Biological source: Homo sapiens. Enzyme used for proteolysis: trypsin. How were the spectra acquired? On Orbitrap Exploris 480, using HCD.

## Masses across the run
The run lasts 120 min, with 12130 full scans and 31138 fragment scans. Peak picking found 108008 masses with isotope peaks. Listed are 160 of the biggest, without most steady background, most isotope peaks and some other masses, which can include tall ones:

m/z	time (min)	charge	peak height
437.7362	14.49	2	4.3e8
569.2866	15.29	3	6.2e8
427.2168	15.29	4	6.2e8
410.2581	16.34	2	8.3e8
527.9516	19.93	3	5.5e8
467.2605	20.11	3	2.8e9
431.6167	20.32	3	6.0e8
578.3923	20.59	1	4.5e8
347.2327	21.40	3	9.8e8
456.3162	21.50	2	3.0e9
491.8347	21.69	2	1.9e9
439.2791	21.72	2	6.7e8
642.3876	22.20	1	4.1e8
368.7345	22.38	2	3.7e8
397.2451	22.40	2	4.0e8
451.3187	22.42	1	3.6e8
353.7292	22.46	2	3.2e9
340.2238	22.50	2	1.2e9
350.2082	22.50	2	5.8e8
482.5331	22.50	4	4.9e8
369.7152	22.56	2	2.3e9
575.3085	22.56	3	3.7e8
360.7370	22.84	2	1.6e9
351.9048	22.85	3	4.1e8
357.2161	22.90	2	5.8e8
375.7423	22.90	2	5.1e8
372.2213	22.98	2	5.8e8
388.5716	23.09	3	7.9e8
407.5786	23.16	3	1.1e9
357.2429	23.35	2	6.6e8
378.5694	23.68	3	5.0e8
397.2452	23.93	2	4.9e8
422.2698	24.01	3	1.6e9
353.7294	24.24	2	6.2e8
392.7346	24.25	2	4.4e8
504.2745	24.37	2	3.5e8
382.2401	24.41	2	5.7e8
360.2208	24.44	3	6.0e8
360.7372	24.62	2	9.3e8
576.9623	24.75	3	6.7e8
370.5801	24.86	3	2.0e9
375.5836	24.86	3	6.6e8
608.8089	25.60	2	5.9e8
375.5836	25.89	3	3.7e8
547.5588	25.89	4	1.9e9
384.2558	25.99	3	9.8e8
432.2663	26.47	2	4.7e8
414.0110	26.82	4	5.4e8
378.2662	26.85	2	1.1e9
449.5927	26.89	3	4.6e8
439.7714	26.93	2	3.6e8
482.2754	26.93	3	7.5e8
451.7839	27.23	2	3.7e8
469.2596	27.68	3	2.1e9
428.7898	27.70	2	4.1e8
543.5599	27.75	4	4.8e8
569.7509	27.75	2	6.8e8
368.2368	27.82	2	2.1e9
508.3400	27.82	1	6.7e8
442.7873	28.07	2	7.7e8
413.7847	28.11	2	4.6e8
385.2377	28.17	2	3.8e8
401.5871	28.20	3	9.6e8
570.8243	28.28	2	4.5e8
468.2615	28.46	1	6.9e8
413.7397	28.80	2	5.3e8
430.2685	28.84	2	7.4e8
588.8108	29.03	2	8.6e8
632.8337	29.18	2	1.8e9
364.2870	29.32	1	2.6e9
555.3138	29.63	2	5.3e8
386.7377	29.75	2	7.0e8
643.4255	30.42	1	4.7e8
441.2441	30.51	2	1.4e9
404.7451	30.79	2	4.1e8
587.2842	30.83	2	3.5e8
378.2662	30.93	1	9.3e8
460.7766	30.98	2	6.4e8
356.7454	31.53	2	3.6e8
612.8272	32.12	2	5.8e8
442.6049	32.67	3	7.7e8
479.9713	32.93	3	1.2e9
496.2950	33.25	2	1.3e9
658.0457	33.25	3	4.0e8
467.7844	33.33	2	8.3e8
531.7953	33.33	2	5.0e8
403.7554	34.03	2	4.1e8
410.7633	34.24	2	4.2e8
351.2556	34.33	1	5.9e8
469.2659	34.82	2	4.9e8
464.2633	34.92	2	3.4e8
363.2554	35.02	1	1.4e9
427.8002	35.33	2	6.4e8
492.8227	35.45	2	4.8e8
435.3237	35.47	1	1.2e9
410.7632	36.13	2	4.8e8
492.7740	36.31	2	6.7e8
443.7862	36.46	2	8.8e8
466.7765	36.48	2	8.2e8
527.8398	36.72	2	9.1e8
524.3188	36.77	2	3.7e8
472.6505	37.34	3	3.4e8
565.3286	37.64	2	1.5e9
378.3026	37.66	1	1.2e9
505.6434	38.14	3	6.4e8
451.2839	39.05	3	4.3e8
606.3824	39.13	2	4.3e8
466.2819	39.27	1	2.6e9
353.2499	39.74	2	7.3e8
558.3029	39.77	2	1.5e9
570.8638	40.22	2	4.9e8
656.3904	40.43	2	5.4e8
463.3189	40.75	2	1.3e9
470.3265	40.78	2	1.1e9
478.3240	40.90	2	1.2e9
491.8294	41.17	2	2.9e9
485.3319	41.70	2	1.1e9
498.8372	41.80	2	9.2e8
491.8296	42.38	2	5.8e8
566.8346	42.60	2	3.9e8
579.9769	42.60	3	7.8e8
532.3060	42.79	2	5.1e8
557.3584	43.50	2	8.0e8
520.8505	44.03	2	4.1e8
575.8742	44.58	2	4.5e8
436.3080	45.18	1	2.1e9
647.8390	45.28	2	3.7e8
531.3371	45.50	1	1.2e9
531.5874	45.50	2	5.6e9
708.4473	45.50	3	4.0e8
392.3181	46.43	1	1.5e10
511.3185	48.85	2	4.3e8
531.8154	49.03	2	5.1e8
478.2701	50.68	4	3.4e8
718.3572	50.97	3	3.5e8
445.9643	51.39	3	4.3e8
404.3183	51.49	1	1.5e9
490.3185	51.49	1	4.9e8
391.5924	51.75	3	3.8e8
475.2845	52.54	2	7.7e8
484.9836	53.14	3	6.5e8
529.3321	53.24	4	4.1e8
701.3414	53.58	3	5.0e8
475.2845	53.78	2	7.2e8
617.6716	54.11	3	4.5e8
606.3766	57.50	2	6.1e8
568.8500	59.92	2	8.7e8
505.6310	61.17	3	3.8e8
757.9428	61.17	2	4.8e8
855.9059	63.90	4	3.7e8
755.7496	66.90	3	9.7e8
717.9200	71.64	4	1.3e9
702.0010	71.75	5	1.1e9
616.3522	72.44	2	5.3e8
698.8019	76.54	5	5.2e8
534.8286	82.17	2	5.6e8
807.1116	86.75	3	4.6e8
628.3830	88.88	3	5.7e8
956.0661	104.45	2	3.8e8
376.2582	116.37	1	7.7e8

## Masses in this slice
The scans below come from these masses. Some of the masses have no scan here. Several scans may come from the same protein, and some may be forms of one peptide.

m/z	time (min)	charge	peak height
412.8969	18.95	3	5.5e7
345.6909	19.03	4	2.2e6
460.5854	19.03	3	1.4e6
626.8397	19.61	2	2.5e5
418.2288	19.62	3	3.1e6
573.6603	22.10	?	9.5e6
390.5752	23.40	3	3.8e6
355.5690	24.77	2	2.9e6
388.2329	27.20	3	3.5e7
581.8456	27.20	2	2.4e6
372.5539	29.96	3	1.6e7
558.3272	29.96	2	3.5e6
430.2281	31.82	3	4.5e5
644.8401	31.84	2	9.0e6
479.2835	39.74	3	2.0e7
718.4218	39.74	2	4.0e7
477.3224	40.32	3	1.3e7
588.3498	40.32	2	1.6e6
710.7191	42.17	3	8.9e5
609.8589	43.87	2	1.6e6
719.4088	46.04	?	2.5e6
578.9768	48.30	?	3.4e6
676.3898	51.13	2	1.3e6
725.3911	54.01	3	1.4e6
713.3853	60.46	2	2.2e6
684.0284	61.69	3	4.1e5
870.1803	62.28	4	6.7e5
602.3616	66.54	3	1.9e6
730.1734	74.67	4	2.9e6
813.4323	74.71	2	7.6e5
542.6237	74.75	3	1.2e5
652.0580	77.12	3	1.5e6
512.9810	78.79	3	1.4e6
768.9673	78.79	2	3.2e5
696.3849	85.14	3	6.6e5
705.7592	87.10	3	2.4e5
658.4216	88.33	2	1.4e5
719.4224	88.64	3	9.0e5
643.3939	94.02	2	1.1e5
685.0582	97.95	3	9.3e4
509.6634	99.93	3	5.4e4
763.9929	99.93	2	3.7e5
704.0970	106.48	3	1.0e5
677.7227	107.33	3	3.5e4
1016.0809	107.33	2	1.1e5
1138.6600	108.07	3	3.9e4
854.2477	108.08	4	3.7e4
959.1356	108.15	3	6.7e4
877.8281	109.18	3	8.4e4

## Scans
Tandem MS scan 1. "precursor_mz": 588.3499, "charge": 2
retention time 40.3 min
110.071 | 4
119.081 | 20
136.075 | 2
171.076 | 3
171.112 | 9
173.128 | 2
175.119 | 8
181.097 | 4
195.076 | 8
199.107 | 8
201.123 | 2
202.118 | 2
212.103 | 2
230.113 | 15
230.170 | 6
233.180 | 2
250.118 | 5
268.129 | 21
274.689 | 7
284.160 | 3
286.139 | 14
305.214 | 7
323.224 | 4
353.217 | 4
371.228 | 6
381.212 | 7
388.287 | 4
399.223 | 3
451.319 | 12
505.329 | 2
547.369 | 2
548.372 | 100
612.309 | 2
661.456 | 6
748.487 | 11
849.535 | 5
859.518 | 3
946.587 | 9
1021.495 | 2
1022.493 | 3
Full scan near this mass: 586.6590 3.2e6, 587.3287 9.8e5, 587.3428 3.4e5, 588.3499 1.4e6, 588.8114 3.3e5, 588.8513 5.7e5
Peptide candidates:
1. TQPTSLPK[+304.2071] (99%)
Source protein: Microtubule-associated protein 4 (MAP4, P27816)
What each peak is: 548.372: y2, 268.129: internal PTS-H2O, 230.113: b2, 286.139: internal PTS, 451.319: y1, 748.487: y4, 946.587: y6, 171.112: internal PT-CO, 199.107: internal PT, 305.214: intact tag, 661.456: y3, 849.535: y5, 181.097: internal PT-H2O, 399.223: internal PTSL, 173.128: internal SL-CO, 212.103: b2-H2O, 202.118: a2, 201.123: internal SL

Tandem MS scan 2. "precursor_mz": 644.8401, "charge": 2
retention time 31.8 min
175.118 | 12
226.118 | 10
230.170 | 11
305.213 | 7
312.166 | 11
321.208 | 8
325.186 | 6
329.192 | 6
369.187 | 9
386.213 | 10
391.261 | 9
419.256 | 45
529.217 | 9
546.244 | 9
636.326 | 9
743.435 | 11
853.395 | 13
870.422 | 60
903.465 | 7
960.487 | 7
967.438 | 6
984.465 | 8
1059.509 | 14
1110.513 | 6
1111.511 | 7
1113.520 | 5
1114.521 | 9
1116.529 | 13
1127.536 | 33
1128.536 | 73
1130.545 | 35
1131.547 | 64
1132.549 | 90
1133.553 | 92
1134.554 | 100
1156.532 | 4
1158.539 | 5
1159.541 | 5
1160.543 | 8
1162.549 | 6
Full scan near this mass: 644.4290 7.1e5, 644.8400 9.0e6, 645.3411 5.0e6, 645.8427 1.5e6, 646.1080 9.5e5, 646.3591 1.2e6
Peptide candidates:
1. [+304.2071]-NPQVC[+57.0215]GPGR (99%)
Source protein: Latent-transforming growth factor beta-binding protein 4 (LTBP4, Q8N2S1)
What each peak is: 870.422: y8, 419.256: b1, 853.395: y8-NH3, 175.118: y1, 312.166: y3-NH3, 743.435: b4, 386.213: y4, 391.261: a1, 369.187: y4-NH3, 546.244: y5, 529.217: y5-NH3, 636.326: prec-NH3²⁺, 305.213: intact tag, 903.465: b5, 960.487: b6, 325.186: internal PQV, 329.192: y3

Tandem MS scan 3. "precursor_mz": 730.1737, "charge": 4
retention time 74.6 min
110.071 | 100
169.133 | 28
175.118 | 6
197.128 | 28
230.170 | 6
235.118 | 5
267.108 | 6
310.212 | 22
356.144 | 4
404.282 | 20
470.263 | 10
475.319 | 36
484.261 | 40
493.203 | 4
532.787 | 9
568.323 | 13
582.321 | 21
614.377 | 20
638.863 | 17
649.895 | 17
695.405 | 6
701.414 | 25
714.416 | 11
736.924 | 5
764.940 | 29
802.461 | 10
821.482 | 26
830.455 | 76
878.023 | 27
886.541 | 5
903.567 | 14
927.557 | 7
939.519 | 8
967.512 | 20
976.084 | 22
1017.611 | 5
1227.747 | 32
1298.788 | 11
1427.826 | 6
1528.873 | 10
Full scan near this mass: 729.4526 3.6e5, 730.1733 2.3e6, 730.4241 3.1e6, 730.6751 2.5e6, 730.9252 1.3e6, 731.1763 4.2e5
Peptide candidates:
1. [+304.2071]-VAPEEHPILLTEAPLNPK[+304.2071]ANR (90%)
Source protein: POTE ankyrin domain family member E (POTEE, Q6S8J3) (or a close relative)
What each peak is: 110.071: imm. H, 830.455: b5, 484.261: b6²⁺, 475.319: b2, 701.414: b4, 976.084: y15²⁺, 404.282: b1, 967.512: b6, 802.461: a5, 532.787: b7²⁺, 939.519: a6, 927.557: y14²⁺, 175.118: y1, 267.108: internal EH, 235.118: internal HP, 356.144: internal PEE, 493.203: internal PEEH

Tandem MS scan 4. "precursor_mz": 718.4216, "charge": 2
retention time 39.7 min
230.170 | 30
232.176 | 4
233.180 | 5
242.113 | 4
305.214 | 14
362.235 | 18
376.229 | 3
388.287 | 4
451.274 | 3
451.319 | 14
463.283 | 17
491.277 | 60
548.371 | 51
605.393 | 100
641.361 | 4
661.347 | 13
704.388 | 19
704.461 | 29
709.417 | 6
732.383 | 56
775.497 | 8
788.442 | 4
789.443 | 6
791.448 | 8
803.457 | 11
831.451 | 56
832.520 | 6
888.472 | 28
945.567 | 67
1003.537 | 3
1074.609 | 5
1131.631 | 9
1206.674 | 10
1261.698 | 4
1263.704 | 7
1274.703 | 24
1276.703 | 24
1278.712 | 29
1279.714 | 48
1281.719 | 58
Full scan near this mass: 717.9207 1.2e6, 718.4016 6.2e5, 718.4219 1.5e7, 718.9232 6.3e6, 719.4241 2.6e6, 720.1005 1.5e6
Peptide candidates:
1. [+304.2071]-GEP[+15.9949]GAVGPK[+304.2071] (90%)
Source protein: Collagen alpha-2(VIII) chain (COL8A2, P25067)
What each peak is: 605.393: y3, 945.567: y7, 491.277: b2, 831.451: b6, 732.383: b5, 548.371: y2, 704.461: y4, 888.472: b7, 704.388: a5, 362.235: b1, 463.283: a2, 305.214: intact tag, 451.319: y1, 661.347: b4, 803.457: a6, 775.497: y5, 709.417: prec-H2O²⁺, 832.520: y6, 1074.609: y8, 242.113: internal P[+15.9949]GA

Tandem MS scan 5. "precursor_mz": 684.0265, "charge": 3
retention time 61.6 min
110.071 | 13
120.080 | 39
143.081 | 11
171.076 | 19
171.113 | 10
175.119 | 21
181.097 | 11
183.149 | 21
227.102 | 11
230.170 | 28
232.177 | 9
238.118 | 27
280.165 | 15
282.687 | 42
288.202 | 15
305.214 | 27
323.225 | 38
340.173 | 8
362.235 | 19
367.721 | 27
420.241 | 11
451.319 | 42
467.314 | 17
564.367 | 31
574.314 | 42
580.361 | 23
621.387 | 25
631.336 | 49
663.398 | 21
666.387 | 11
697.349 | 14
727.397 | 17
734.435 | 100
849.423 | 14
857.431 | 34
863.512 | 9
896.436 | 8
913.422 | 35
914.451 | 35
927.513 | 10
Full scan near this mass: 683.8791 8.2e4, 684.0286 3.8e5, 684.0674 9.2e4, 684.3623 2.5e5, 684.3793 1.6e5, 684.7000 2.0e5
Peptide candidates:
1. [+304.2071]-GM[+15.9949]TSSEPISIM[+15.9949]EK[+304.2071] (99%)
Source protein: Collagen alpha-1(XII) chain (COL12A1, Q99715)
What each peak is: 451.319: y1, 913.422: b6, 305.214: intact tag, 580.361: y2, 663.398: y3-CH4SO, 362.235: b1, 727.397: y3, 849.423: b6-CH4SO, 697.349: b4, 927.513: y5, 863.512: y5-CH4SO

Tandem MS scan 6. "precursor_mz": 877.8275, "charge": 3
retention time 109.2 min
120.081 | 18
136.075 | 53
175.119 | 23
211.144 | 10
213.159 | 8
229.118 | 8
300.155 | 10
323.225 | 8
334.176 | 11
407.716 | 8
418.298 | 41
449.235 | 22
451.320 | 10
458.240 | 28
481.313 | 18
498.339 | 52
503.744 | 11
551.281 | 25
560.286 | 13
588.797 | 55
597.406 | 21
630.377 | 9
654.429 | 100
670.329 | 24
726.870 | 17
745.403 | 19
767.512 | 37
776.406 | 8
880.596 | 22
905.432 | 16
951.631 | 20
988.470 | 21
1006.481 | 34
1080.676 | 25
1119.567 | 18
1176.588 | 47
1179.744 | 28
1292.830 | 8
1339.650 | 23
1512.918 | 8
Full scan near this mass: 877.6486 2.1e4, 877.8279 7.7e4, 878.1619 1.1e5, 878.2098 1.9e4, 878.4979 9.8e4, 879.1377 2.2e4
Peptide candidates:
1. [+304.2071]-LPDDC[+57.0215]TIGYIVEALLGVPLIR (99%)
Source protein: Beta-1,3-N-acetylglucosaminyltransferase lunatic fringe (LFNG, Q8NES3)
What each peak is: 654.429: y6, 136.075: imm. Y, 498.339: y4, 1176.588: b8, 418.298: b1, 767.512: y7, 1006.481: b6, 1179.744: y11, 1080.676: y10, 1339.650: b9, 175.119: y1, 880.596: y8, 597.406: y5, 988.470: b6-H2O, 951.631: y9, 745.403: b4, 481.313: y4-NH3, 1119.567: b7, 905.432: b5, 334.176: internal IGY, 211.144: internal PL, 300.155: internal VEA, 630.377: b3, 1292.830: y12, 229.118: internal VE, 213.159: internal IV, 1512.918: y14

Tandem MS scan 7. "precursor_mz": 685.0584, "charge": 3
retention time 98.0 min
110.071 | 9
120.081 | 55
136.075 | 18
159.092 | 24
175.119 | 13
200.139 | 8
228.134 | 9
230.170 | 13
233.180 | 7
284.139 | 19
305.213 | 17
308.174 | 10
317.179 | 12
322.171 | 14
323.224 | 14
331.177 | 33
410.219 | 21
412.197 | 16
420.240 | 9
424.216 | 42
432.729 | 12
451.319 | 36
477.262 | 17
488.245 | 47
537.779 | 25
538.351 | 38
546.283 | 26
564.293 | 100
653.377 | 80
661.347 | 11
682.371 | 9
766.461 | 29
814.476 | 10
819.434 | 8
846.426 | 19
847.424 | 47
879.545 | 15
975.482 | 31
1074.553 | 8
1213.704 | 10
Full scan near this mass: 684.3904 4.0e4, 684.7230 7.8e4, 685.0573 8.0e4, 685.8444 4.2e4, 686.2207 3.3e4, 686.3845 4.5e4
Peptide candidates:
1. [+304.2071]-GDSPWQVVLLDSK[+304.2071] selected as M+1 (99%)
Source protein: Vitamin K-dependent protein C (PROC, P04070)
What each peak is: 564.293: b3, 653.377: y3, 847.424: b5, 538.351: y2, 451.319: y1, 975.482: b6, 766.461: y4, 546.283: b3-H2O, 159.092: imm. W, 284.139: internal PW, 477.262: b2, 305.213: intact tag, 412.197: internal PWQ, 879.545: y5, 661.347: b4, 228.134: internal QV, 819.434: a5, 200.139: internal QV-CO, 1074.553: b7

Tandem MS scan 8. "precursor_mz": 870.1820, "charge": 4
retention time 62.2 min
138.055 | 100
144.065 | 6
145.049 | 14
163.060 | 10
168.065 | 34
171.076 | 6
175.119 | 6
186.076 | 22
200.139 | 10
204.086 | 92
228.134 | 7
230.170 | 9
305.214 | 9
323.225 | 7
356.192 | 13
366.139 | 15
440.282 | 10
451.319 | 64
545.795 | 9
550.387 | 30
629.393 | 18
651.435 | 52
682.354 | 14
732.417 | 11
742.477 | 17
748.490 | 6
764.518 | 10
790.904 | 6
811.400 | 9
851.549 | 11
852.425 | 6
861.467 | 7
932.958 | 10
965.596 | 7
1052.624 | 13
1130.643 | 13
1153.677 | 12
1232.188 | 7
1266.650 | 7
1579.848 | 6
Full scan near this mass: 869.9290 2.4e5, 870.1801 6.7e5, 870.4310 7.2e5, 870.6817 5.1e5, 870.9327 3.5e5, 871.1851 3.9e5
Peptide candidates:
1. [+304.2071]-NLQVYN[+1216.4229]ATSNSLTVK[+304.2071] selected as M+1 (90%)
Source protein: Collagen alpha-1(XII) chain (COL12A1, Q99715)
What each peak is: 138.055: HexNAc fragment, 204.086: HexNAc, 451.319: y1, 651.435: y3, 168.065: HexNAc-2H2O, 550.387: y2, 186.076: HexNAc-H2O, 366.139: HexHexNAc, 1130.643: Y0²⁺, 1052.624: y7, 1153.677: y8, 851.549: y5, 764.518: y4, 200.139: internal QV-CO, 305.214: intact tag, 228.134: internal QV, 965.596: y6, 1232.188: Y1²⁺, 144.065: HexNAc fragment

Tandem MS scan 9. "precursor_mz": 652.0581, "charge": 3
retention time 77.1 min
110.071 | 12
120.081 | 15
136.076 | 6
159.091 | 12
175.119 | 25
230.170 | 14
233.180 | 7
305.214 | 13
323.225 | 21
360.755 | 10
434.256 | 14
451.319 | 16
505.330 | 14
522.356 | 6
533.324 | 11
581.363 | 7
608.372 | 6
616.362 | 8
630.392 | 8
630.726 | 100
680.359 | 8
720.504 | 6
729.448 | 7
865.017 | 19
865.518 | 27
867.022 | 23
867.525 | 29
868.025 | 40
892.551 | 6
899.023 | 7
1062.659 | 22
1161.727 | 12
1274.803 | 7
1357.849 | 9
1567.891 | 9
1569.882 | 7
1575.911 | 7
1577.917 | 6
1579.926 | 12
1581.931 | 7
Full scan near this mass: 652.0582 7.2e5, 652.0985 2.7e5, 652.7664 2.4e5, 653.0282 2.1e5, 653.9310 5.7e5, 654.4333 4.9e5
Peptide candidates:
1. [+304.2071]-EVM[+15.9949]LVGIGDK[+304.2071]IR (99%)
Source protein: ATP synthase F(1) complex subunit gamma, mitochondrial (ATP5F1C, P36542)
What each peak is: 630.726: prec-CH4SO³⁺, 175.119: y1, 1062.659: y7, 505.330: a2, 434.256: b1, 305.214: intact tag, 1161.727: y8, 533.324: b2, 360.755: y3²⁺, 1357.849: y10-CH4SO, 680.359: b3, 616.362: b3-CH4SO, 1274.803: y9, 581.363: y8²⁺, 729.448: b4-CH4SO, 892.551: y5, 720.504: y3

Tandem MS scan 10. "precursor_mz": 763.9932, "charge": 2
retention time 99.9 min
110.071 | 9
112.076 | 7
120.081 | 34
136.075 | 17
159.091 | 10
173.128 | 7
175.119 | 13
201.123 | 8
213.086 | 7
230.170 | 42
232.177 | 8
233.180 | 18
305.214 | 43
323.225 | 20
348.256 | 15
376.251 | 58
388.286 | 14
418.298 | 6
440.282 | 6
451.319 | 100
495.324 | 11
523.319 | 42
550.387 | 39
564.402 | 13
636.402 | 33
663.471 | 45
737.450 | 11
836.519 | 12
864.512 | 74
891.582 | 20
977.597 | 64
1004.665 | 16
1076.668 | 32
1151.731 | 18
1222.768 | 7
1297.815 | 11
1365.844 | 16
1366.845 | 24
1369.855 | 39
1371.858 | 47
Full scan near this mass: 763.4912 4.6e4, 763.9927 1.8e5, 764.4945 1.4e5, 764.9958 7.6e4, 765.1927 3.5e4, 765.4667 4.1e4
Peptide candidates:
1. [+304.2071]-AFLEVLVK[+304.2071] (99%)
Source protein: Collagen alpha-1(XII) chain (COL12A1, Q99715)
What each peak is: 451.319: y1, 864.512: b5, 977.597: b6, 376.251: b1, 663.471: y3, 305.214: intact tag, 523.319: b2, 550.387: y2, 120.081: imm. F, 636.402: b3, 1076.668: b7, 891.582: y5, 1151.731: y7, 1004.665: y6, 348.256: a1, 836.519: a5, 495.324: a2

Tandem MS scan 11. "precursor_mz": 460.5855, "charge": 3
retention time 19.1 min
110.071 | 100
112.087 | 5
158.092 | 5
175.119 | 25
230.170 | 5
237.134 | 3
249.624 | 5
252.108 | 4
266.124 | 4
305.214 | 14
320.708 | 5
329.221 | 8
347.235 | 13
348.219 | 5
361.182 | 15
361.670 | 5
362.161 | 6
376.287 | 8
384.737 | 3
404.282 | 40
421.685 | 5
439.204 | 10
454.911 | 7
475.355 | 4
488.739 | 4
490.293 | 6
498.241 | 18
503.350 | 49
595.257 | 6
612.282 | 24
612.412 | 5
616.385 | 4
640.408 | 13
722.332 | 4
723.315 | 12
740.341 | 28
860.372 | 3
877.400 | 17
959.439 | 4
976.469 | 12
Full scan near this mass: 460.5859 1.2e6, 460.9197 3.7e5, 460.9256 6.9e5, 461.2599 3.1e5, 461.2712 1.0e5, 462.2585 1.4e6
Peptide candidates:
1. [+304.2071]-VVHQNHGER (99%)
Source protein: Unconventional myosin-Ic (MYO1C, O00159)
What each peak is: 110.071: imm. H, 503.350: b2, 404.282: b1, 740.341: y6, 175.119: y1, 612.282: y5, 498.241: y4, 877.400: y7, 361.182: y3, 305.214: intact tag, 640.408: b3, 976.469: y8, 723.315: y6-NH3, 439.204: y7²⁺, 376.287: a1, 454.911: prec-NH3³⁺, 362.161: y6-NH3²⁺, 595.257: y5-NH3, 361.670: y6-H2O²⁺, 158.092: y1-NH3, 320.708: b3²⁺, 112.087: imm. R-NH3, 612.412: a3, 249.624: y4²⁺, 252.108: internal NH, 722.332: y6-H2O, 475.355: a2, 488.739: y8²⁺, 959.439: y8-NH3, 266.124: internal HQ, 384.737: b4²⁺, 237.134: internal VH, 860.372: y7-NH3

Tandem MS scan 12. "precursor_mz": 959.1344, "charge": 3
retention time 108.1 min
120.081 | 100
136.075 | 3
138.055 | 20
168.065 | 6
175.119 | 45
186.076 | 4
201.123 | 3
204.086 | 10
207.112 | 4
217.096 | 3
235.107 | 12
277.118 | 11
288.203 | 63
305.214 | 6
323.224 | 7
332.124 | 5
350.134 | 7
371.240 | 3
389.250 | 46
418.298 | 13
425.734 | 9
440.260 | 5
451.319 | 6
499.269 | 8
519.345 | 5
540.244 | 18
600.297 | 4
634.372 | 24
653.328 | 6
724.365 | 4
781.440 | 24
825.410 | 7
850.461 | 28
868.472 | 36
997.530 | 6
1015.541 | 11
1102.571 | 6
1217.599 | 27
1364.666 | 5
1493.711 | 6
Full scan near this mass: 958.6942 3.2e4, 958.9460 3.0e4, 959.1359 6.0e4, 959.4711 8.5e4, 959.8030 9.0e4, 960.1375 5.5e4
Peptide candidates:
1. [+304.2071]-ITDFSFSDFELSDLETALC[+47.9847]TIR (90%)
Source protein: cGMP-specific 3',5'-cyclic phosphodiesterase (PDE5A, O76074)
What each peak is: 120.081: imm. F, 288.203: y2, 389.250: y3, 175.119: y1, 868.472: b5, 850.461: b5-H2O, 1217.599: b8, 781.440: b4, 634.372: b3, 540.244: y4, 418.298: b1, 235.107: internal FS, 277.118: internal FE, 1015.541: b6, 350.134: internal DFS, 825.410: y7, 997.530: b6-H2O, 653.328: y5, 1493.711: b10, 1102.571: b7, 305.214: intact tag, 519.345: b2, 332.124: internal DFS-H2O, 1364.666: b9, 207.112: internal FS-CO, 724.365: y6, 201.123: internal LS, 371.240: y3-H2O, 217.096: internal FS-H2O

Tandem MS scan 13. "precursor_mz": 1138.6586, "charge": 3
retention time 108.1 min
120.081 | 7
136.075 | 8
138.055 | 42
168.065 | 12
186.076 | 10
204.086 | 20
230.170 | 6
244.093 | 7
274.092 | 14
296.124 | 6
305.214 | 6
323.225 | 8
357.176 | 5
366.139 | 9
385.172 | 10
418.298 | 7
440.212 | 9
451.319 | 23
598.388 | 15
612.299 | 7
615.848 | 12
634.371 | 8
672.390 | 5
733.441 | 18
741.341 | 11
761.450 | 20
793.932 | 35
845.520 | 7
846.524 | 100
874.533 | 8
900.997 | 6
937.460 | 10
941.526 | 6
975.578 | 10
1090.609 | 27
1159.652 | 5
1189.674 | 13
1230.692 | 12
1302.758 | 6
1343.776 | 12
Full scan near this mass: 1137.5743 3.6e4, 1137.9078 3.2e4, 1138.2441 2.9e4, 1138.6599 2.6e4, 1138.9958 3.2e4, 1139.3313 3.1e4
Peptide candidates:
1. [+304.2071]-ITDVIPSEAINELTVLVLVN[+0.9840]TIYFK[+304.2071] (99%)
Source protein: Antithrombin-III (SERPINC1, P01008)
What each peak is: 846.524: b5, 1090.609: y6, 451.319: y1, 761.450: y3, 733.441: b4, 598.388: y2, 1189.674: y7, 1230.692: b9, 1343.776: b10, 975.578: y5, 385.172: internal PSEA, 874.533: y4, 136.075: imm. Y, 634.371: b3, 244.093: internal NE, 612.299: internal PSEAIN, 418.298: b1, 120.081: imm. F, 1302.758: y8, 305.214: intact tag, 1159.652: b8, 357.176: internal INE

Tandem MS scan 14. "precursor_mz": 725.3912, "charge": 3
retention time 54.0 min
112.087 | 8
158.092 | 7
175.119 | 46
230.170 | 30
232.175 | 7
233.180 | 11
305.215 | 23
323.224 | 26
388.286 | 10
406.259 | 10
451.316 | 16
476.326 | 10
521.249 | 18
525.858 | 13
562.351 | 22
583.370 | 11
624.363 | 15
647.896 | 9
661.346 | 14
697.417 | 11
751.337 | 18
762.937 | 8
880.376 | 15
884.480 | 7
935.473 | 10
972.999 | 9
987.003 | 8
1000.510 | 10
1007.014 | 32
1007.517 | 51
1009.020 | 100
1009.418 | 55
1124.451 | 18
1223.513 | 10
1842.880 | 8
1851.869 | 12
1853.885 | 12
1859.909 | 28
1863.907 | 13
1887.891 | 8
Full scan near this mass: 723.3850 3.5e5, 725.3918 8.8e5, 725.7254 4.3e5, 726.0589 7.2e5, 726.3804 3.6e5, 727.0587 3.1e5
Peptide candidates:
1. [+304.2071]-TLK[+304.2071]VDEETENTMR (99%)
Source protein: Collagen alpha-1(XII) chain (COL12A1, Q99715)
What each peak is: 1009.418: y8, 175.119: y1, 305.215: intact tag, 1124.451: y9, 751.337: y6, 521.249: y4, 880.376: y7, 525.858: b4²⁺, 583.370: b5²⁺, 476.326: b3²⁺, 406.259: b1, 1223.513: y10, 647.896: b6²⁺, 762.937: b8²⁺, 112.087: imm. R-NH3, 158.092: y1-NH3, 884.480: b10²⁺

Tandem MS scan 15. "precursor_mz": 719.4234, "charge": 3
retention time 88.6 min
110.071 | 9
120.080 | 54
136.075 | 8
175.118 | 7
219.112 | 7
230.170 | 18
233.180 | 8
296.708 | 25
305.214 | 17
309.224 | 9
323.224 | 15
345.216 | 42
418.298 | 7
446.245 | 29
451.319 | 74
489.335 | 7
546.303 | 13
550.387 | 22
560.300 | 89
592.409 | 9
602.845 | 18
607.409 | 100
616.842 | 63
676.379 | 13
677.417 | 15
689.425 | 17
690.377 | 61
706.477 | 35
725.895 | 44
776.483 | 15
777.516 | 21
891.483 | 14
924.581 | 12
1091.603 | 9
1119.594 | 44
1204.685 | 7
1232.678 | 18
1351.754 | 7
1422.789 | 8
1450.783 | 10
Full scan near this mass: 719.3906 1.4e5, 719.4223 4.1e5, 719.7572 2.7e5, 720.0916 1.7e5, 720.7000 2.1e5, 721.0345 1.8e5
Peptide candidates:
1. [+304.2071]-LRN[+0.9840]SDVEIFAVGVK[+304.2071] (99%)
Source protein: Collagen alpha-1(XII) chain (COL12A1, Q99715)
What each peak is: 607.409: y3, 560.300: b7²⁺, 451.319: y1, 616.842: b8²⁺, 690.377: b9²⁺, 120.080: imm. F, 725.895: b10²⁺, 1119.594: b7, 345.216: b3²⁺, 706.477: y4, 446.245: b5²⁺, 550.387: y2, 777.516: y5, 1232.678: b8, 689.425: b3, 305.214: intact tag, 891.483: b5, 924.581: y6, 1450.783: b10, 1091.603: a7, 1422.789: a10, 219.112: internal FA, 418.298: b1, 1204.685: a8

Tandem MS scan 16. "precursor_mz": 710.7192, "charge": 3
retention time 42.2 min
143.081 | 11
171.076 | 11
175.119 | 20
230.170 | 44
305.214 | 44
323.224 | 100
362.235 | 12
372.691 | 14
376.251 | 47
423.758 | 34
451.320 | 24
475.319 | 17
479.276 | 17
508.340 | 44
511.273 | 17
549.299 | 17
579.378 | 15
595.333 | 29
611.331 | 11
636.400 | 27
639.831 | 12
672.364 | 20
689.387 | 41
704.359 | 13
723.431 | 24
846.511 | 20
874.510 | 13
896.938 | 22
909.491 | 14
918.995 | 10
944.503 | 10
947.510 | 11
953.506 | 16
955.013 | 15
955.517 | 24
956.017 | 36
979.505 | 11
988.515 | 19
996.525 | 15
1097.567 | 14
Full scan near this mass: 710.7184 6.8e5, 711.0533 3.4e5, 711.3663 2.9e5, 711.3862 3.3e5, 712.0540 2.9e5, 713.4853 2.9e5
Peptide candidates:
1. [+304.2071]-RDQAVM[+15.9949]ISGESGAGK[+304.2071] (99%)
Source protein: Unconventional myosin-Ic (MYO1C, O00159)
What each peak is: 508.340: y2, 305.214: intact tag, 689.387: prec-CH4SO³⁺, 636.400: y4, 451.320: y1, 723.431: y5, 846.511: a5, 511.273: b6²⁺, 579.378: y3, 996.525: y8, 909.491: y7, 704.359: b10²⁺, 874.510: b5, 979.505: y8-NH3, 611.331: b8²⁺

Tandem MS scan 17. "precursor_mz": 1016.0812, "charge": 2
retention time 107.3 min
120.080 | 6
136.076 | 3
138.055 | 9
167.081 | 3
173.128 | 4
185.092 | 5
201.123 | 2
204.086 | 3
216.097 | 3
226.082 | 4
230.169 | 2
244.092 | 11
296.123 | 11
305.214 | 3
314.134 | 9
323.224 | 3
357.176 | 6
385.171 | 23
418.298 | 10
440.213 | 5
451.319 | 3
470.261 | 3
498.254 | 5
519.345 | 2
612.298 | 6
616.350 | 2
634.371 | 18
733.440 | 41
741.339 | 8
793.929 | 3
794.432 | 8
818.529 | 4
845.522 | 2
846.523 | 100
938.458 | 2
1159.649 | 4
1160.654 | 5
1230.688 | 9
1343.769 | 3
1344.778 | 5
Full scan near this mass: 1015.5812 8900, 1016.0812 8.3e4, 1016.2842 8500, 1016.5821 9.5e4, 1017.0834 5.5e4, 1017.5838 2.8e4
Relative to scan 13, this peptide measures about 1382.81 Da lighter. Shared peaks include scan 13's b1, b3, b4, b5, b8, b9 and b10.
Peptide candidates:
1. [+304.2071]-ITDVIPSEAINELTVL (99%)
Source protein: Antithrombin-III (SERPINC1, P01008)
What each peak is: 846.523: b5, 733.440: b4, 385.171: internal PSEA, 634.371: b3, 296.123: internal PSE-H2O, 244.092: internal NE, 418.298: b1, 1230.688: b9, 314.134: internal PSE, 357.176: internal INE, 612.298: internal PSEAIN, 498.254: internal PSEAI, 1160.654: b8 iso1, 185.092: internal PS, 818.529: a5, 1159.649: b8, 226.082: internal NE-H2O, 173.128: internal TV-CO, 470.261: internal INEL, 1343.769: b10, 167.081: internal PS-H2O, 216.097: internal NE-CO, 305.214: intact tag, 201.123: internal TV, 519.345: b2

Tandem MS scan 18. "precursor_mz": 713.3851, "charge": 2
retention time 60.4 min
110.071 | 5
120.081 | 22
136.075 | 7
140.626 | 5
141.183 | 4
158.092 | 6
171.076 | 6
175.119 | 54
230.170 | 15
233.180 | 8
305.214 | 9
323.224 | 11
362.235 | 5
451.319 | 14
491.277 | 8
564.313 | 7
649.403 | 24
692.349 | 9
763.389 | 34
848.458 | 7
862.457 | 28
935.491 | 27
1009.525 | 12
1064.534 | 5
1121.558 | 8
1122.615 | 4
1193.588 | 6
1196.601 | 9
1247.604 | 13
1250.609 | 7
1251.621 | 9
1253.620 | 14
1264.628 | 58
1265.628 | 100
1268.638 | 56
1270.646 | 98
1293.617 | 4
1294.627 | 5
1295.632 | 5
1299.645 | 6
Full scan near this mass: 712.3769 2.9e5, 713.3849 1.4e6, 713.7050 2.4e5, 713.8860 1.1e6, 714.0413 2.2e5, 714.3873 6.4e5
Peptide candidates:
1. [+304.2071]-GESGGAVFLER (99%)
Source protein: Complement C2 (C2, P06681)
What each peak is: 175.119: y1, 763.389: b6, 862.457: b7, 935.491: y9, 120.081: imm. F, 1009.525: b8, 305.214: intact tag, 692.349: b5, 491.277: b2, 564.313: y4, 848.458: y8, 158.092: y1-NH3, 1064.534: y10, 362.235: b1, 1122.615: b9

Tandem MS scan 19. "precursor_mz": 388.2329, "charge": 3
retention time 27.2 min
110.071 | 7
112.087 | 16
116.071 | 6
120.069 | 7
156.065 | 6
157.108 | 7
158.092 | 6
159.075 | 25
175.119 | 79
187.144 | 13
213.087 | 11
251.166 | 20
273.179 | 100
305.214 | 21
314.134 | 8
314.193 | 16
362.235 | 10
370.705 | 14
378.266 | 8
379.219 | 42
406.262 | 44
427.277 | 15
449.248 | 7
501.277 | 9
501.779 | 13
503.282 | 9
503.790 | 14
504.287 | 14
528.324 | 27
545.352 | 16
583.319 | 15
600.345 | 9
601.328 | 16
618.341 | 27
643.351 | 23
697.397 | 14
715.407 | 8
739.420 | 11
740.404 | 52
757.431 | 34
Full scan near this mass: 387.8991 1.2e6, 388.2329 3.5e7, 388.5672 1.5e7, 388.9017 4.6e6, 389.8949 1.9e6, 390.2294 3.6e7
Peptide candidates:
1. [+304.2071]-TPDTIRR (90%)
Source protein: Clathrin heavy chain 1 (CLTC, Q00610)
What each peak is: 273.179: y4²⁺, 175.119: y1, 740.404: y6-NH3, 406.262: b1, 379.219: y6²⁺, 757.431: y6, 618.341: b3, 528.324: y4-NH3, 643.351: y5-NH3, 305.214: intact tag, 545.352: y4, 314.193: y2-NH3, 112.087: imm. R-NH3, 427.277: y3-NH3, 583.319: internal PDTIR, 370.705: y6-NH3²⁺, 739.420: y6-H2O, 213.087: internal PD, 314.134: internal PDT, 378.266: a1, 157.108: y1-H2O, 158.092: y1-NH3

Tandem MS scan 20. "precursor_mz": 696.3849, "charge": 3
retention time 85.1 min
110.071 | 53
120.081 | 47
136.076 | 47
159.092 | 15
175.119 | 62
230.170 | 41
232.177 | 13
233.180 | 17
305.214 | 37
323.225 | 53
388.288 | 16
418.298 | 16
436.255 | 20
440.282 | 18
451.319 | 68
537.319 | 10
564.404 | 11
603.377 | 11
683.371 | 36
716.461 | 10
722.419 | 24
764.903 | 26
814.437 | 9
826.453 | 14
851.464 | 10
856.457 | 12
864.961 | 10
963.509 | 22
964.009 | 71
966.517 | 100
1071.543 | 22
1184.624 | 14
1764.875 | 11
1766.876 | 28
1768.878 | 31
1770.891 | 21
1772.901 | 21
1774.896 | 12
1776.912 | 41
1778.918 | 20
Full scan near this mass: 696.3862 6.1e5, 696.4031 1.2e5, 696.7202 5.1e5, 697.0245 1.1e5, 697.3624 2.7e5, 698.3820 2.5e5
Peptide candidates: unassigned

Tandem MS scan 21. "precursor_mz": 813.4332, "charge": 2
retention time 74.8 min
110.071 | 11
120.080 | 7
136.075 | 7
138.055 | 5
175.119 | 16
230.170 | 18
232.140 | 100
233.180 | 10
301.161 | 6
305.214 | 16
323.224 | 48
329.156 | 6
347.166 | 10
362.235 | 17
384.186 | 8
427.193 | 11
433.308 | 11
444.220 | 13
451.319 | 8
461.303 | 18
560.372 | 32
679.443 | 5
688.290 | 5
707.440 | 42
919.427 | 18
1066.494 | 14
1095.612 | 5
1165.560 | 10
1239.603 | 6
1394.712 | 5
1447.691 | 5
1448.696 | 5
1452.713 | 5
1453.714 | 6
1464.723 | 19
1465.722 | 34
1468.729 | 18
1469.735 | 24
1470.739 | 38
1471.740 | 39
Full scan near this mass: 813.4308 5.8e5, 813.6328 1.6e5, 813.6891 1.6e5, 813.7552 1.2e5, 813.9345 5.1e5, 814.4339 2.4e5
Peptide candidates:
1. [+304.2071]-GVVFPYQSPN[+0.9840]GR (99%)
Source protein: Hyaluronan and proteoglycan link protein 3 (HAPLN3, Q96S86)
What each peak is: 232.140: y2, 707.440: b4, 560.372: b3, 919.427: y8, 461.303: b2, 362.235: b1, 305.214: intact tag, 175.119: y1, 1066.494: y9, 444.220: y4, 433.308: a2, 427.193: y4-NH3, 347.166: y3, 1165.560: y10, 136.075: imm. Y, 120.080: imm. F, 329.156: y3-H2O, 679.443: a4, 1095.612: b7, 688.290: internal PYQSPN[+0.9840]

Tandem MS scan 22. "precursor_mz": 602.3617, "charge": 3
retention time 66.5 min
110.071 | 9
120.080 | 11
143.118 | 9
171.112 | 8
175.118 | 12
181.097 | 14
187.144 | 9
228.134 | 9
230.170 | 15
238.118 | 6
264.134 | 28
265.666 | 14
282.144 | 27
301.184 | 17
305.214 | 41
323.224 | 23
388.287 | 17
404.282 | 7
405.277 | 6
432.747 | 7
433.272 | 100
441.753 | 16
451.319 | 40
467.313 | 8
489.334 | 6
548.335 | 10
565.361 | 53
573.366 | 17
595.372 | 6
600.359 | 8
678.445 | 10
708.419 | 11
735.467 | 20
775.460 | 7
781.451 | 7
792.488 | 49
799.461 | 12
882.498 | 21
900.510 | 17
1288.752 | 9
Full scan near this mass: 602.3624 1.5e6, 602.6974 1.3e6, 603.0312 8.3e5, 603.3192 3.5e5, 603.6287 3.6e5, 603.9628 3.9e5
Peptide candidates:
1. [+304.2071]-QPAPTTIGGLNK[+304.2071] (99%)
Source protein: Microtubule-associated protein 4 (MAP4, P27816)
What each peak is: 433.272: b1, 565.361: y2, 792.488: y5, 305.214: intact tag, 451.319: y1, 882.498: b6-H2O, 735.467: y4, 900.510: b6, 573.366: a3, 799.461: b5, 548.335: y2-NH3, 678.445: y3, 228.134: internal LN, 143.118: internal IG-CO, 171.112: internal IG, 781.451: b5-H2O, 775.460: y5-NH3, 405.277: a1

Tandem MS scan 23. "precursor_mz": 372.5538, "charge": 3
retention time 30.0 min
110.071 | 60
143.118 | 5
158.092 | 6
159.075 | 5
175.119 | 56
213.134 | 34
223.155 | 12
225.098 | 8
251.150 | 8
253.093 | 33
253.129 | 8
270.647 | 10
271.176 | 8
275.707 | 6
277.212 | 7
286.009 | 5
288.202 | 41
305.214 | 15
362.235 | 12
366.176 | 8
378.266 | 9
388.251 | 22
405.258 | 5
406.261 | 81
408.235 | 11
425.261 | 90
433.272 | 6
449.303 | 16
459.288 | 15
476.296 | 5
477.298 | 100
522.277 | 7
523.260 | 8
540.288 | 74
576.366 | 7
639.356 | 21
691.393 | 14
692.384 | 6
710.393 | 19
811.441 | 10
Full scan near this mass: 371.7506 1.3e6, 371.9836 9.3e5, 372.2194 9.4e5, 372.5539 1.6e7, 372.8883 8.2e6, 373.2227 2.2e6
Peptide candidates:
1. [+304.2071]-TAVDHIR (99%)
Source protein: Complement C2 (C2, P06681)
What each peak is: 477.298: b2, 425.261: y3, 406.261: b1, 540.288: y4, 110.071: imm. H, 175.119: y1, 288.202: y2, 213.134: y3²⁺, 253.093: internal DH, 639.356: y5, 710.393: y6, 449.303: a2, 459.288: b2-H2O, 305.214: intact tag, 691.393: b4, 223.155: internal HI-CO, 408.235: y3-NH3, 270.647: y4²⁺, 378.266: a1, 366.176: internal DHI, 523.260: y4-NH3, 271.176: y2-NH3, 251.150: internal HI, 225.098: internal DH-CO, 522.277: y4-H2O, 576.366: b3, 158.092: y1-NH3, 692.384: y6-H2O

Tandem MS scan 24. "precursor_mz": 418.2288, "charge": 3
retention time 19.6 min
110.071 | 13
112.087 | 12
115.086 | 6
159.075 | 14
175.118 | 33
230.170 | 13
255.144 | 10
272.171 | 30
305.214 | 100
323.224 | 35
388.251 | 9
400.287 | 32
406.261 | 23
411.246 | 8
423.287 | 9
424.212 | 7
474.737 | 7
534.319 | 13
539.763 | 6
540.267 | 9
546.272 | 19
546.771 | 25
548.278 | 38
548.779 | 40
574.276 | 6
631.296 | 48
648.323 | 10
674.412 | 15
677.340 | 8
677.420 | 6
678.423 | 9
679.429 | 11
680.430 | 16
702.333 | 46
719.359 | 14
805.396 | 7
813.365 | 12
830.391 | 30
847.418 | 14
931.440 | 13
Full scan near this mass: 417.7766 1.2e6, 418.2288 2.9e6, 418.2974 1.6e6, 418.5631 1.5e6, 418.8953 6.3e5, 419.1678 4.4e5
Peptide candidates:
1. [+304.2071]-TQAGM[+31.9898]RPR (90%)
Source protein: Collagen alpha-1(XII) chain (COL12A1, Q99715)
What each peak is: 305.214: intact tag, 631.296: y5-NH3, 702.333: y6-NH3, 175.118: y1, 272.171: y2, 830.391: y7-NH3, 406.261: b1, 719.359: y6, 847.418: y7, 534.319: b2, 112.087: imm. R-NH3, 648.323: y5, 255.144: y2-NH3, 411.246: y3-NH3, 424.212: y7²⁺, 574.276: y4-NH3

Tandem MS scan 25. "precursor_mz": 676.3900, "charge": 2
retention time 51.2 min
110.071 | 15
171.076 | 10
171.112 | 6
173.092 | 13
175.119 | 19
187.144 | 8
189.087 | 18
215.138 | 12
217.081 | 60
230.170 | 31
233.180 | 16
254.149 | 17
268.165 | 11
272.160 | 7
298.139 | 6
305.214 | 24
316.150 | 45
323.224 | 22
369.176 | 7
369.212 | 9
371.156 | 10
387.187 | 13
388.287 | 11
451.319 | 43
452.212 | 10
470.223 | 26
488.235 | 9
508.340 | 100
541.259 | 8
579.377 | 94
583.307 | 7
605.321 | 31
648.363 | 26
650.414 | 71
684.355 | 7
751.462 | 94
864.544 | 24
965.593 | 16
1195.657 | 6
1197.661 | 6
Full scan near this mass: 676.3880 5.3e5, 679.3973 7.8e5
Peptide candidates:
1. SEVATLTAAGK[+304.2071] (99%)
Source protein: ATP synthase F(1) complex subunit gamma, mitochondrial (ATP5F1C, P36542)
What each peak is: 508.340: y2, 579.377: y3, 751.462: y5, 650.414: y4, 217.081: b2, 316.150: b3, 451.319: y1, 470.223: b5-H2O, 305.214: intact tag, 864.544: y6, 189.087: a2, 254.149: internal VAT-H2O, 965.593: y7, 387.187: b4, 173.092: internal AT, 215.138: internal TL, 488.235: b5, 187.144: internal TL-CO, 272.160: internal VAT, 583.307: b6-H2O, 684.355: b7-H2O, 369.176: b4-H2O, 171.112: internal VA, 298.139: b3-H2O

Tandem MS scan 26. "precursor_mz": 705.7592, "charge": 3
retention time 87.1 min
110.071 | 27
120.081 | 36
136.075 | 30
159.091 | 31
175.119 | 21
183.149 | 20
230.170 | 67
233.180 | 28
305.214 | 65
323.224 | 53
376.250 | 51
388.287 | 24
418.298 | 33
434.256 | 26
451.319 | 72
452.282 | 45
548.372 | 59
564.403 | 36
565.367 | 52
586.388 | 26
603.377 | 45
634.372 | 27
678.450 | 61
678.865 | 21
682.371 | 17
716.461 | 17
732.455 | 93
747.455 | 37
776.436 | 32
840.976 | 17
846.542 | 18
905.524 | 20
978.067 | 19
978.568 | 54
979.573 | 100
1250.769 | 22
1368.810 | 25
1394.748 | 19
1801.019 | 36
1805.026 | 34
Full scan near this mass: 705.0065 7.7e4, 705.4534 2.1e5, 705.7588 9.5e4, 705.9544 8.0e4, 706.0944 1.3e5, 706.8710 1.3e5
Peptide candidates:
1. [+304.2071]-EVTLPLPRPQ[+0.9840]DLK[+304.2071] (95%)
Source protein: Collagen alpha-1(XII) chain (COL12A1, Q99715)
What each peak is: 451.319: y1, 305.214: intact tag, 747.455: b4, 564.403: y2, 776.436: b11²⁺, 634.372: b3, 434.256: b1, 1368.810: y9, 905.524: y5

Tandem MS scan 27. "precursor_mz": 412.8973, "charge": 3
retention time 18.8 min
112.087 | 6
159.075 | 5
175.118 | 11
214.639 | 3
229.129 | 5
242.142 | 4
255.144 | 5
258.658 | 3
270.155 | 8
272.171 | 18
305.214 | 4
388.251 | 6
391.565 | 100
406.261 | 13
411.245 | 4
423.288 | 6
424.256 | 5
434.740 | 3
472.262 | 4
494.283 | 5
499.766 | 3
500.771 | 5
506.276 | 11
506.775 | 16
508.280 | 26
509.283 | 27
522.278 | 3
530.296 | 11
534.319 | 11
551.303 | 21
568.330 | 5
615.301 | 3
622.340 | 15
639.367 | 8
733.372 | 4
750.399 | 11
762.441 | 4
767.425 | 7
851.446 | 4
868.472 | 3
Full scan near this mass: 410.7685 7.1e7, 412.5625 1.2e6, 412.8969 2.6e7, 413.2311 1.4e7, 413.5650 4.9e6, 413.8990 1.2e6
Compared with scan 24, the neutral mass is about 15.99 Da lighter. Shared peaks include scan 24's b1, b2, y1 and y2.
Peptide candidates:
1. [+304.2071]-TQAGM[+15.9949]RPR (99%)
Source protein: Collagen alpha-1(XII) chain (COL12A1, Q99715)
What each peak is: 391.565: prec-CH4SO³⁺, 272.171: y2, 406.261: b1, 534.319: b2, 175.118: y1, 639.367: y6-CH4SO, 767.425: y7-CH4SO, 112.087: imm. R-NH3, 568.330: y5-CH4SO, 255.144: y2-NH3, 411.245: y3-NH3, 305.214: intact tag, 214.639: y3²⁺, 615.301: y5-NH3

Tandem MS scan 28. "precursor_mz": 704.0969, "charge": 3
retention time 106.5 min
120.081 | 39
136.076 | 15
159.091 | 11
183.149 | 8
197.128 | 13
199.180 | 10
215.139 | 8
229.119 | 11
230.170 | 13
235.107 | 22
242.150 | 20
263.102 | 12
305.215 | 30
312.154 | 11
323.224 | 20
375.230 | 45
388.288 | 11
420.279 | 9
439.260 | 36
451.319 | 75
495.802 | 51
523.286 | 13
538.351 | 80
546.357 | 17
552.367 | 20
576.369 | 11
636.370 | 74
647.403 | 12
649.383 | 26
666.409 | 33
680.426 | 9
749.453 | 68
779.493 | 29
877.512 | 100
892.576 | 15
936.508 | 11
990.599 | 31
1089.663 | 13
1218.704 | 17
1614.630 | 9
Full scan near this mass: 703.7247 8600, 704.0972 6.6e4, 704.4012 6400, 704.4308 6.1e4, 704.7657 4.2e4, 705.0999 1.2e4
Peptide candidates:
1. [+304.2071]-MSLLQLVEILQSK[+304.2071] (99%)
Source protein: Unconventional myosin-Ic (MYO1C, O00159)
What each peak is: 877.512: b5, 538.351: y2, 451.319: y1, 636.370: b3, 749.453: b4, 666.409: y3, 990.599: b6, 305.215: intact tag, 779.493: y4, 649.383: y3-NH3, 242.150: internal LQ, 1218.704: b8, 892.576: y5, 1089.663: b7, 523.286: b2, 229.119: internal VE

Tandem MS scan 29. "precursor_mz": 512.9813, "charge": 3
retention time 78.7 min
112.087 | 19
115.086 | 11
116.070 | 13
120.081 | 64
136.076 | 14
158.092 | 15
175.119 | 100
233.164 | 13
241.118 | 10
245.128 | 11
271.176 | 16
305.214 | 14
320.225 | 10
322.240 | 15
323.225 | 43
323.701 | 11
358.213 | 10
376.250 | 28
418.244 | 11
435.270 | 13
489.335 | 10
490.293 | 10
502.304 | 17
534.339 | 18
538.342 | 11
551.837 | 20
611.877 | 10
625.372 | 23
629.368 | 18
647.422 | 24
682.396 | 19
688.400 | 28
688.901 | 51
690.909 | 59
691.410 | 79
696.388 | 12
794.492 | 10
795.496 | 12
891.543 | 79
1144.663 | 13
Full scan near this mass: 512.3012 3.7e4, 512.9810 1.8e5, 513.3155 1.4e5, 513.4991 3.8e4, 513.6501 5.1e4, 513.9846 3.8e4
Peptide candidates:
1. [+304.2071]-ANRPFLVFIR (99%)
Source protein: Antithrombin-III (SERPINC1, P01008)
What each peak is: 175.119: y1, 891.543: y7, 120.081: imm. F, 376.250: b1, 647.422: y5, 625.372: b8²⁺, 551.837: b7²⁺, 112.087: imm. R-NH3, 629.368: b3-NH3, 534.339: y4, 502.304: b6²⁺, 271.176: y2-NH3, 158.092: y1-NH3, 305.214: intact tag, 435.270: y3, 1144.663: y9-NH3, 418.244: y3-NH3, 323.701: b3²⁺, 245.128: internal PF, 794.492: y6, 490.293: b2, 358.213: internal PFL

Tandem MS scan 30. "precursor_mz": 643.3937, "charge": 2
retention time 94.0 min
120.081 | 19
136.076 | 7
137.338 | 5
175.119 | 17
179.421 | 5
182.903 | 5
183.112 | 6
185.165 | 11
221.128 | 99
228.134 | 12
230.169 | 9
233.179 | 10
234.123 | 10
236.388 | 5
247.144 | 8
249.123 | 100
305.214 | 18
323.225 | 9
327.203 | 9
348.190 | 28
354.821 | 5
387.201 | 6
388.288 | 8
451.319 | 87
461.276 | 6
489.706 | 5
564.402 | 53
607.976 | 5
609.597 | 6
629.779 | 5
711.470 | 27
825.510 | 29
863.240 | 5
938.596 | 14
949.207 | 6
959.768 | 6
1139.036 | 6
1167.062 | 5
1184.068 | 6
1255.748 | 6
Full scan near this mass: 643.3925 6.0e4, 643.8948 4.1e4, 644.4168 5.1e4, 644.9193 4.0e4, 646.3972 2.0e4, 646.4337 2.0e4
Peptide candidates:
1. TFVLNFIK[+304.2071] (99%)
Source protein: Vitamin K-dependent protein C (PROC, P04070)
What each peak is: 249.123: b2, 221.128: a2, 451.319: y1, 564.402: y2, 825.510: y4, 348.190: b3, 711.470: y3, 120.081: imm. F, 305.214: intact tag, 938.596: y5, 228.134: internal LN, 327.203: internal VLN, 247.144: internal FV, 461.276: b4

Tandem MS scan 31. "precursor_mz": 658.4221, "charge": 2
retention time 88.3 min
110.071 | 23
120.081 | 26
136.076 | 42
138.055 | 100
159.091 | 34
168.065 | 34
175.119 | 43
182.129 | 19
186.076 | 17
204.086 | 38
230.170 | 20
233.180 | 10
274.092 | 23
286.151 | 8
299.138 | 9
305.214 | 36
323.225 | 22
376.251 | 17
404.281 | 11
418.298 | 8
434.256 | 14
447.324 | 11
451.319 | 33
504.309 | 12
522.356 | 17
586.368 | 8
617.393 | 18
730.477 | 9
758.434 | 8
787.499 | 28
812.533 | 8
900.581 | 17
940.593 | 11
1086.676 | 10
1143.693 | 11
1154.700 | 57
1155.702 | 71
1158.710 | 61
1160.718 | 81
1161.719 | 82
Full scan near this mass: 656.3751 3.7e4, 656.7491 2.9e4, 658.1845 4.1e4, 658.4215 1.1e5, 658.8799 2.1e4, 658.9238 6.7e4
Peptide candidates:
1. [+304.2071]-AQLLGLIQR (99%)
Source protein: GTPase IMAP family member 4 (GIMAP4, Q9NUV9)
What each peak is: 175.119: y1, 305.214: intact tag, 787.499: b5, 617.393: b3, 376.251: b1, 900.581: b6, 504.309: b2, 940.593: y8, 730.477: b4, 586.368: y5, 286.151: y2-NH3, 812.533: y7

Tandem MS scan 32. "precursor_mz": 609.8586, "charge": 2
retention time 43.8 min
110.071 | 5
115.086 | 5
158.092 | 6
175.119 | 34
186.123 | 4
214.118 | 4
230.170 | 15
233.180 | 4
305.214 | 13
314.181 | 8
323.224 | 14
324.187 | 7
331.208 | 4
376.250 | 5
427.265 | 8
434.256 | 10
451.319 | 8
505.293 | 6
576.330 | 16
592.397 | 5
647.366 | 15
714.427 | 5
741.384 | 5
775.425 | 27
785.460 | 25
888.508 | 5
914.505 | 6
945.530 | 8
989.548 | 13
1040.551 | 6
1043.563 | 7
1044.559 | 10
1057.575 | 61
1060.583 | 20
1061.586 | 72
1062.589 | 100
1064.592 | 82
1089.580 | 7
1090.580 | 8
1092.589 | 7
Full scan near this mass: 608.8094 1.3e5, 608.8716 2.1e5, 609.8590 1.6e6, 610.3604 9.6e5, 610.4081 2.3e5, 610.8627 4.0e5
Peptide candidates:
1. [+304.2071]-EAAAQIGVR (99%)
Source protein: Neurogenic locus notch homolog protein 3 (NOTCH3, Q9UM47)
What each peak is: 175.119: y1, 775.425: b5, 785.460: y8, 576.330: b3, 647.366: b4, 305.214: intact tag, 434.256: b1, 314.181: y3-NH3, 427.265: y4-NH3, 945.530: b7, 158.092: y1-NH3, 505.293: b2, 888.508: b6, 714.427: y7, 331.208: y3, 214.118: internal AAA

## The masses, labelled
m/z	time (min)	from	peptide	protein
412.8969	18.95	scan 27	[+304.2071]-TQAGM[+15.9949]RPR	COL12A1
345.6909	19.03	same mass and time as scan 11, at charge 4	[+304.2071]-VVHQNHGER	MYO1C
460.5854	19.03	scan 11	[+304.2071]-VVHQNHGER	MYO1C
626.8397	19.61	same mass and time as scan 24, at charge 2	[+304.2071]-TQAGM[+31.9898]RPR	COL12A1
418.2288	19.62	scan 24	[+304.2071]-TQAGM[+31.9898]RPR	COL12A1
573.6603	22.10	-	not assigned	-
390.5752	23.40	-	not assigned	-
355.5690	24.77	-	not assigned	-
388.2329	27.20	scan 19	[+304.2071]-TPDTIRR	CLTC
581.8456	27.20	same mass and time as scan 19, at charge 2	[+304.2071]-TPDTIRR	CLTC
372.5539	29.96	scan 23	[+304.2071]-TAVDHIR	C2
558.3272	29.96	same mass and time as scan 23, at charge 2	[+304.2071]-TAVDHIR	C2
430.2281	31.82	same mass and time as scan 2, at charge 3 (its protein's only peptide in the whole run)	[+304.2071]-NPQVC[+57.0215]GPGR	LTBP4 (rests on one peptide)
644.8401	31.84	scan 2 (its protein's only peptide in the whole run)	[+304.2071]-NPQVC[+57.0215]GPGR	LTBP4 (rests on one peptide)
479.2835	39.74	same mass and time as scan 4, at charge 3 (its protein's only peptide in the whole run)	[+304.2071]-GEP[+15.9949]GAVGPK[+304.2071]	COL8A2 (rests on one peptide)
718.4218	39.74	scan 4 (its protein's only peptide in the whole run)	[+304.2071]-GEP[+15.9949]GAVGPK[+304.2071]	COL8A2 (rests on one peptide)
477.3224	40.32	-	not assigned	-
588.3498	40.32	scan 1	TQPTSLPK[+304.2071]	MAP4
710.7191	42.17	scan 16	[+304.2071]-RDQAVM[+15.9949]ISGESGAGK[+304.2071]	MYO1C
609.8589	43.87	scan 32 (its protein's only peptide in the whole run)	[+304.2071]-EAAAQIGVR	NOTCH3 (rests on one peptide)
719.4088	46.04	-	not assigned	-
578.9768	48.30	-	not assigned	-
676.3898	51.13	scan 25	SEVATLTAAGK[+304.2071]	ATP5F1C
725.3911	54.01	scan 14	[+304.2071]-TLK[+304.2071]VDEETENTMR	COL12A1
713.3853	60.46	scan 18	[+304.2071]-GESGGAVFLER	C2
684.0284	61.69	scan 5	[+304.2071]-GM[+15.9949]TSSEPISIM[+15.9949]EK[+304.2071]	COL12A1
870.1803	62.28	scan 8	[+304.2071]-NLQVYN[+1216.4229]ATSNSLTVK[+304.2071] selected as M+1	COL12A1
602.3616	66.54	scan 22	[+304.2071]-QPAPTTIGGLNK[+304.2071]	MAP4
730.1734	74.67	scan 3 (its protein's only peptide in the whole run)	[+304.2071]-VAPEEHPILLTEAPLNPK[+304.2071]ANR	POTEE (or a close relative) (rests on one peptide)
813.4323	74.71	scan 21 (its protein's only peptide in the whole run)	[+304.2071]-GVVFPYQSPN[+0.9840]GR	HAPLN3 (rests on one peptide)
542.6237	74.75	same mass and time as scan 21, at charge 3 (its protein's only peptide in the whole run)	[+304.2071]-GVVFPYQSPN[+0.9840]GR	HAPLN3 (rests on one peptide)
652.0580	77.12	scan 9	[+304.2071]-EVM[+15.9949]LVGIGDK[+304.2071]IR	ATP5F1C
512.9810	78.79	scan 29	[+304.2071]-ANRPFLVFIR	SERPINC1
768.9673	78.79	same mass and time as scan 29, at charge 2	[+304.2071]-ANRPFLVFIR	SERPINC1
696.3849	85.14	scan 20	not assigned	-
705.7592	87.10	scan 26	[+304.2071]-EVTLPLPRPQ[+0.9840]DLK[+304.2071]	COL12A1
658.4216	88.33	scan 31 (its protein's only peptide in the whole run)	[+304.2071]-AQLLGLIQR	GIMAP4 (rests on one peptide)
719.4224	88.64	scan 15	[+304.2071]-LRN[+0.9840]SDVEIFAVGVK[+304.2071]	COL12A1
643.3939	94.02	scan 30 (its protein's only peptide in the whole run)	TFVLNFIK[+304.2071]	PROC (rests on one peptide)
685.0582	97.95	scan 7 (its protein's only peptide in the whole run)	[+304.2071]-GDSPWQVVLLDSK[+304.2071] selected as M+1	PROC (rests on one peptide)
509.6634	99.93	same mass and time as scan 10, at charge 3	[+304.2071]-AFLEVLVK[+304.2071]	COL12A1
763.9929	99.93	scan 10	[+304.2071]-AFLEVLVK[+304.2071]	COL12A1
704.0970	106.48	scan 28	[+304.2071]-MSLLQLVEILQSK[+304.2071]	MYO1C
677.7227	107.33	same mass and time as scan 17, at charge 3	[+304.2071]-ITDVIPSEAINELTVL	SERPINC1
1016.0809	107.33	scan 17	[+304.2071]-ITDVIPSEAINELTVL	SERPINC1
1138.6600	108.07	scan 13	[+304.2071]-ITDVIPSEAINELTVLVLVN[+0.9840]TIYFK[+304.2071]	SERPINC1
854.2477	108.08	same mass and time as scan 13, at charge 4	[+304.2071]-ITDVIPSEAINELTVLVLVN[+0.9840]TIYFK[+304.2071]	SERPINC1
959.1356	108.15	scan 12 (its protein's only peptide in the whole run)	[+304.2071]-ITDFSFSDFELSDLETALC[+47.9847]TIR	PDE5A (rests on one peptide)
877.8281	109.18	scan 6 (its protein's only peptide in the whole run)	[+304.2071]-LPDDC[+57.0215]TIGYIVEALLGVPLIR	LFNG (rests on one peptide)

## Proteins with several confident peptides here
- Scans 1 and 22: 2 peptides of Microtubule-associated protein 4 (MAP4, P27816). These scans cover residues 719-738 of its 1152 residues.
- Scans 5, 8, 10, 14, 15, 24, 26 and 27: 7 peptides of Collagen alpha-1(XII) chain (COL12A1, Q99715). These scans cover residues 409-421, 461-468, 564-577, 1001-1013, 1292-1299, 1561-1573 and 1758-1772 of its 3063 residues.
- Scans 7 and 30: 2 peptides of Vitamin K-dependent protein C (PROC, P04070). These scans cover residues 221-233 and 357-364 of its 461 residues.
- Scans 9 and 25: 2 peptides of ATP synthase F(1) complex subunit gamma, mitochondrial (ATP5F1C, P36542). These scans cover residues 116-138 of its 298 residues.
- Scans 11, 16 and 28: 3 peptides of Unconventional myosin-Ic (MYO1C, O00159). These scans cover residues 132-146, 227-235 and 606-618 of its 1063 residues.
- Scans 13, 17 and 29: 3 peptides of Antithrombin-III (SERPINC1, P01008). These scans cover residues 230-254 and 436-445 of its 464 residues.
- Scans 18 and 23: 2 peptides of Complement C2 (C2, P06681). These scans cover residues 387-393 and 677-687 of its 752 residues.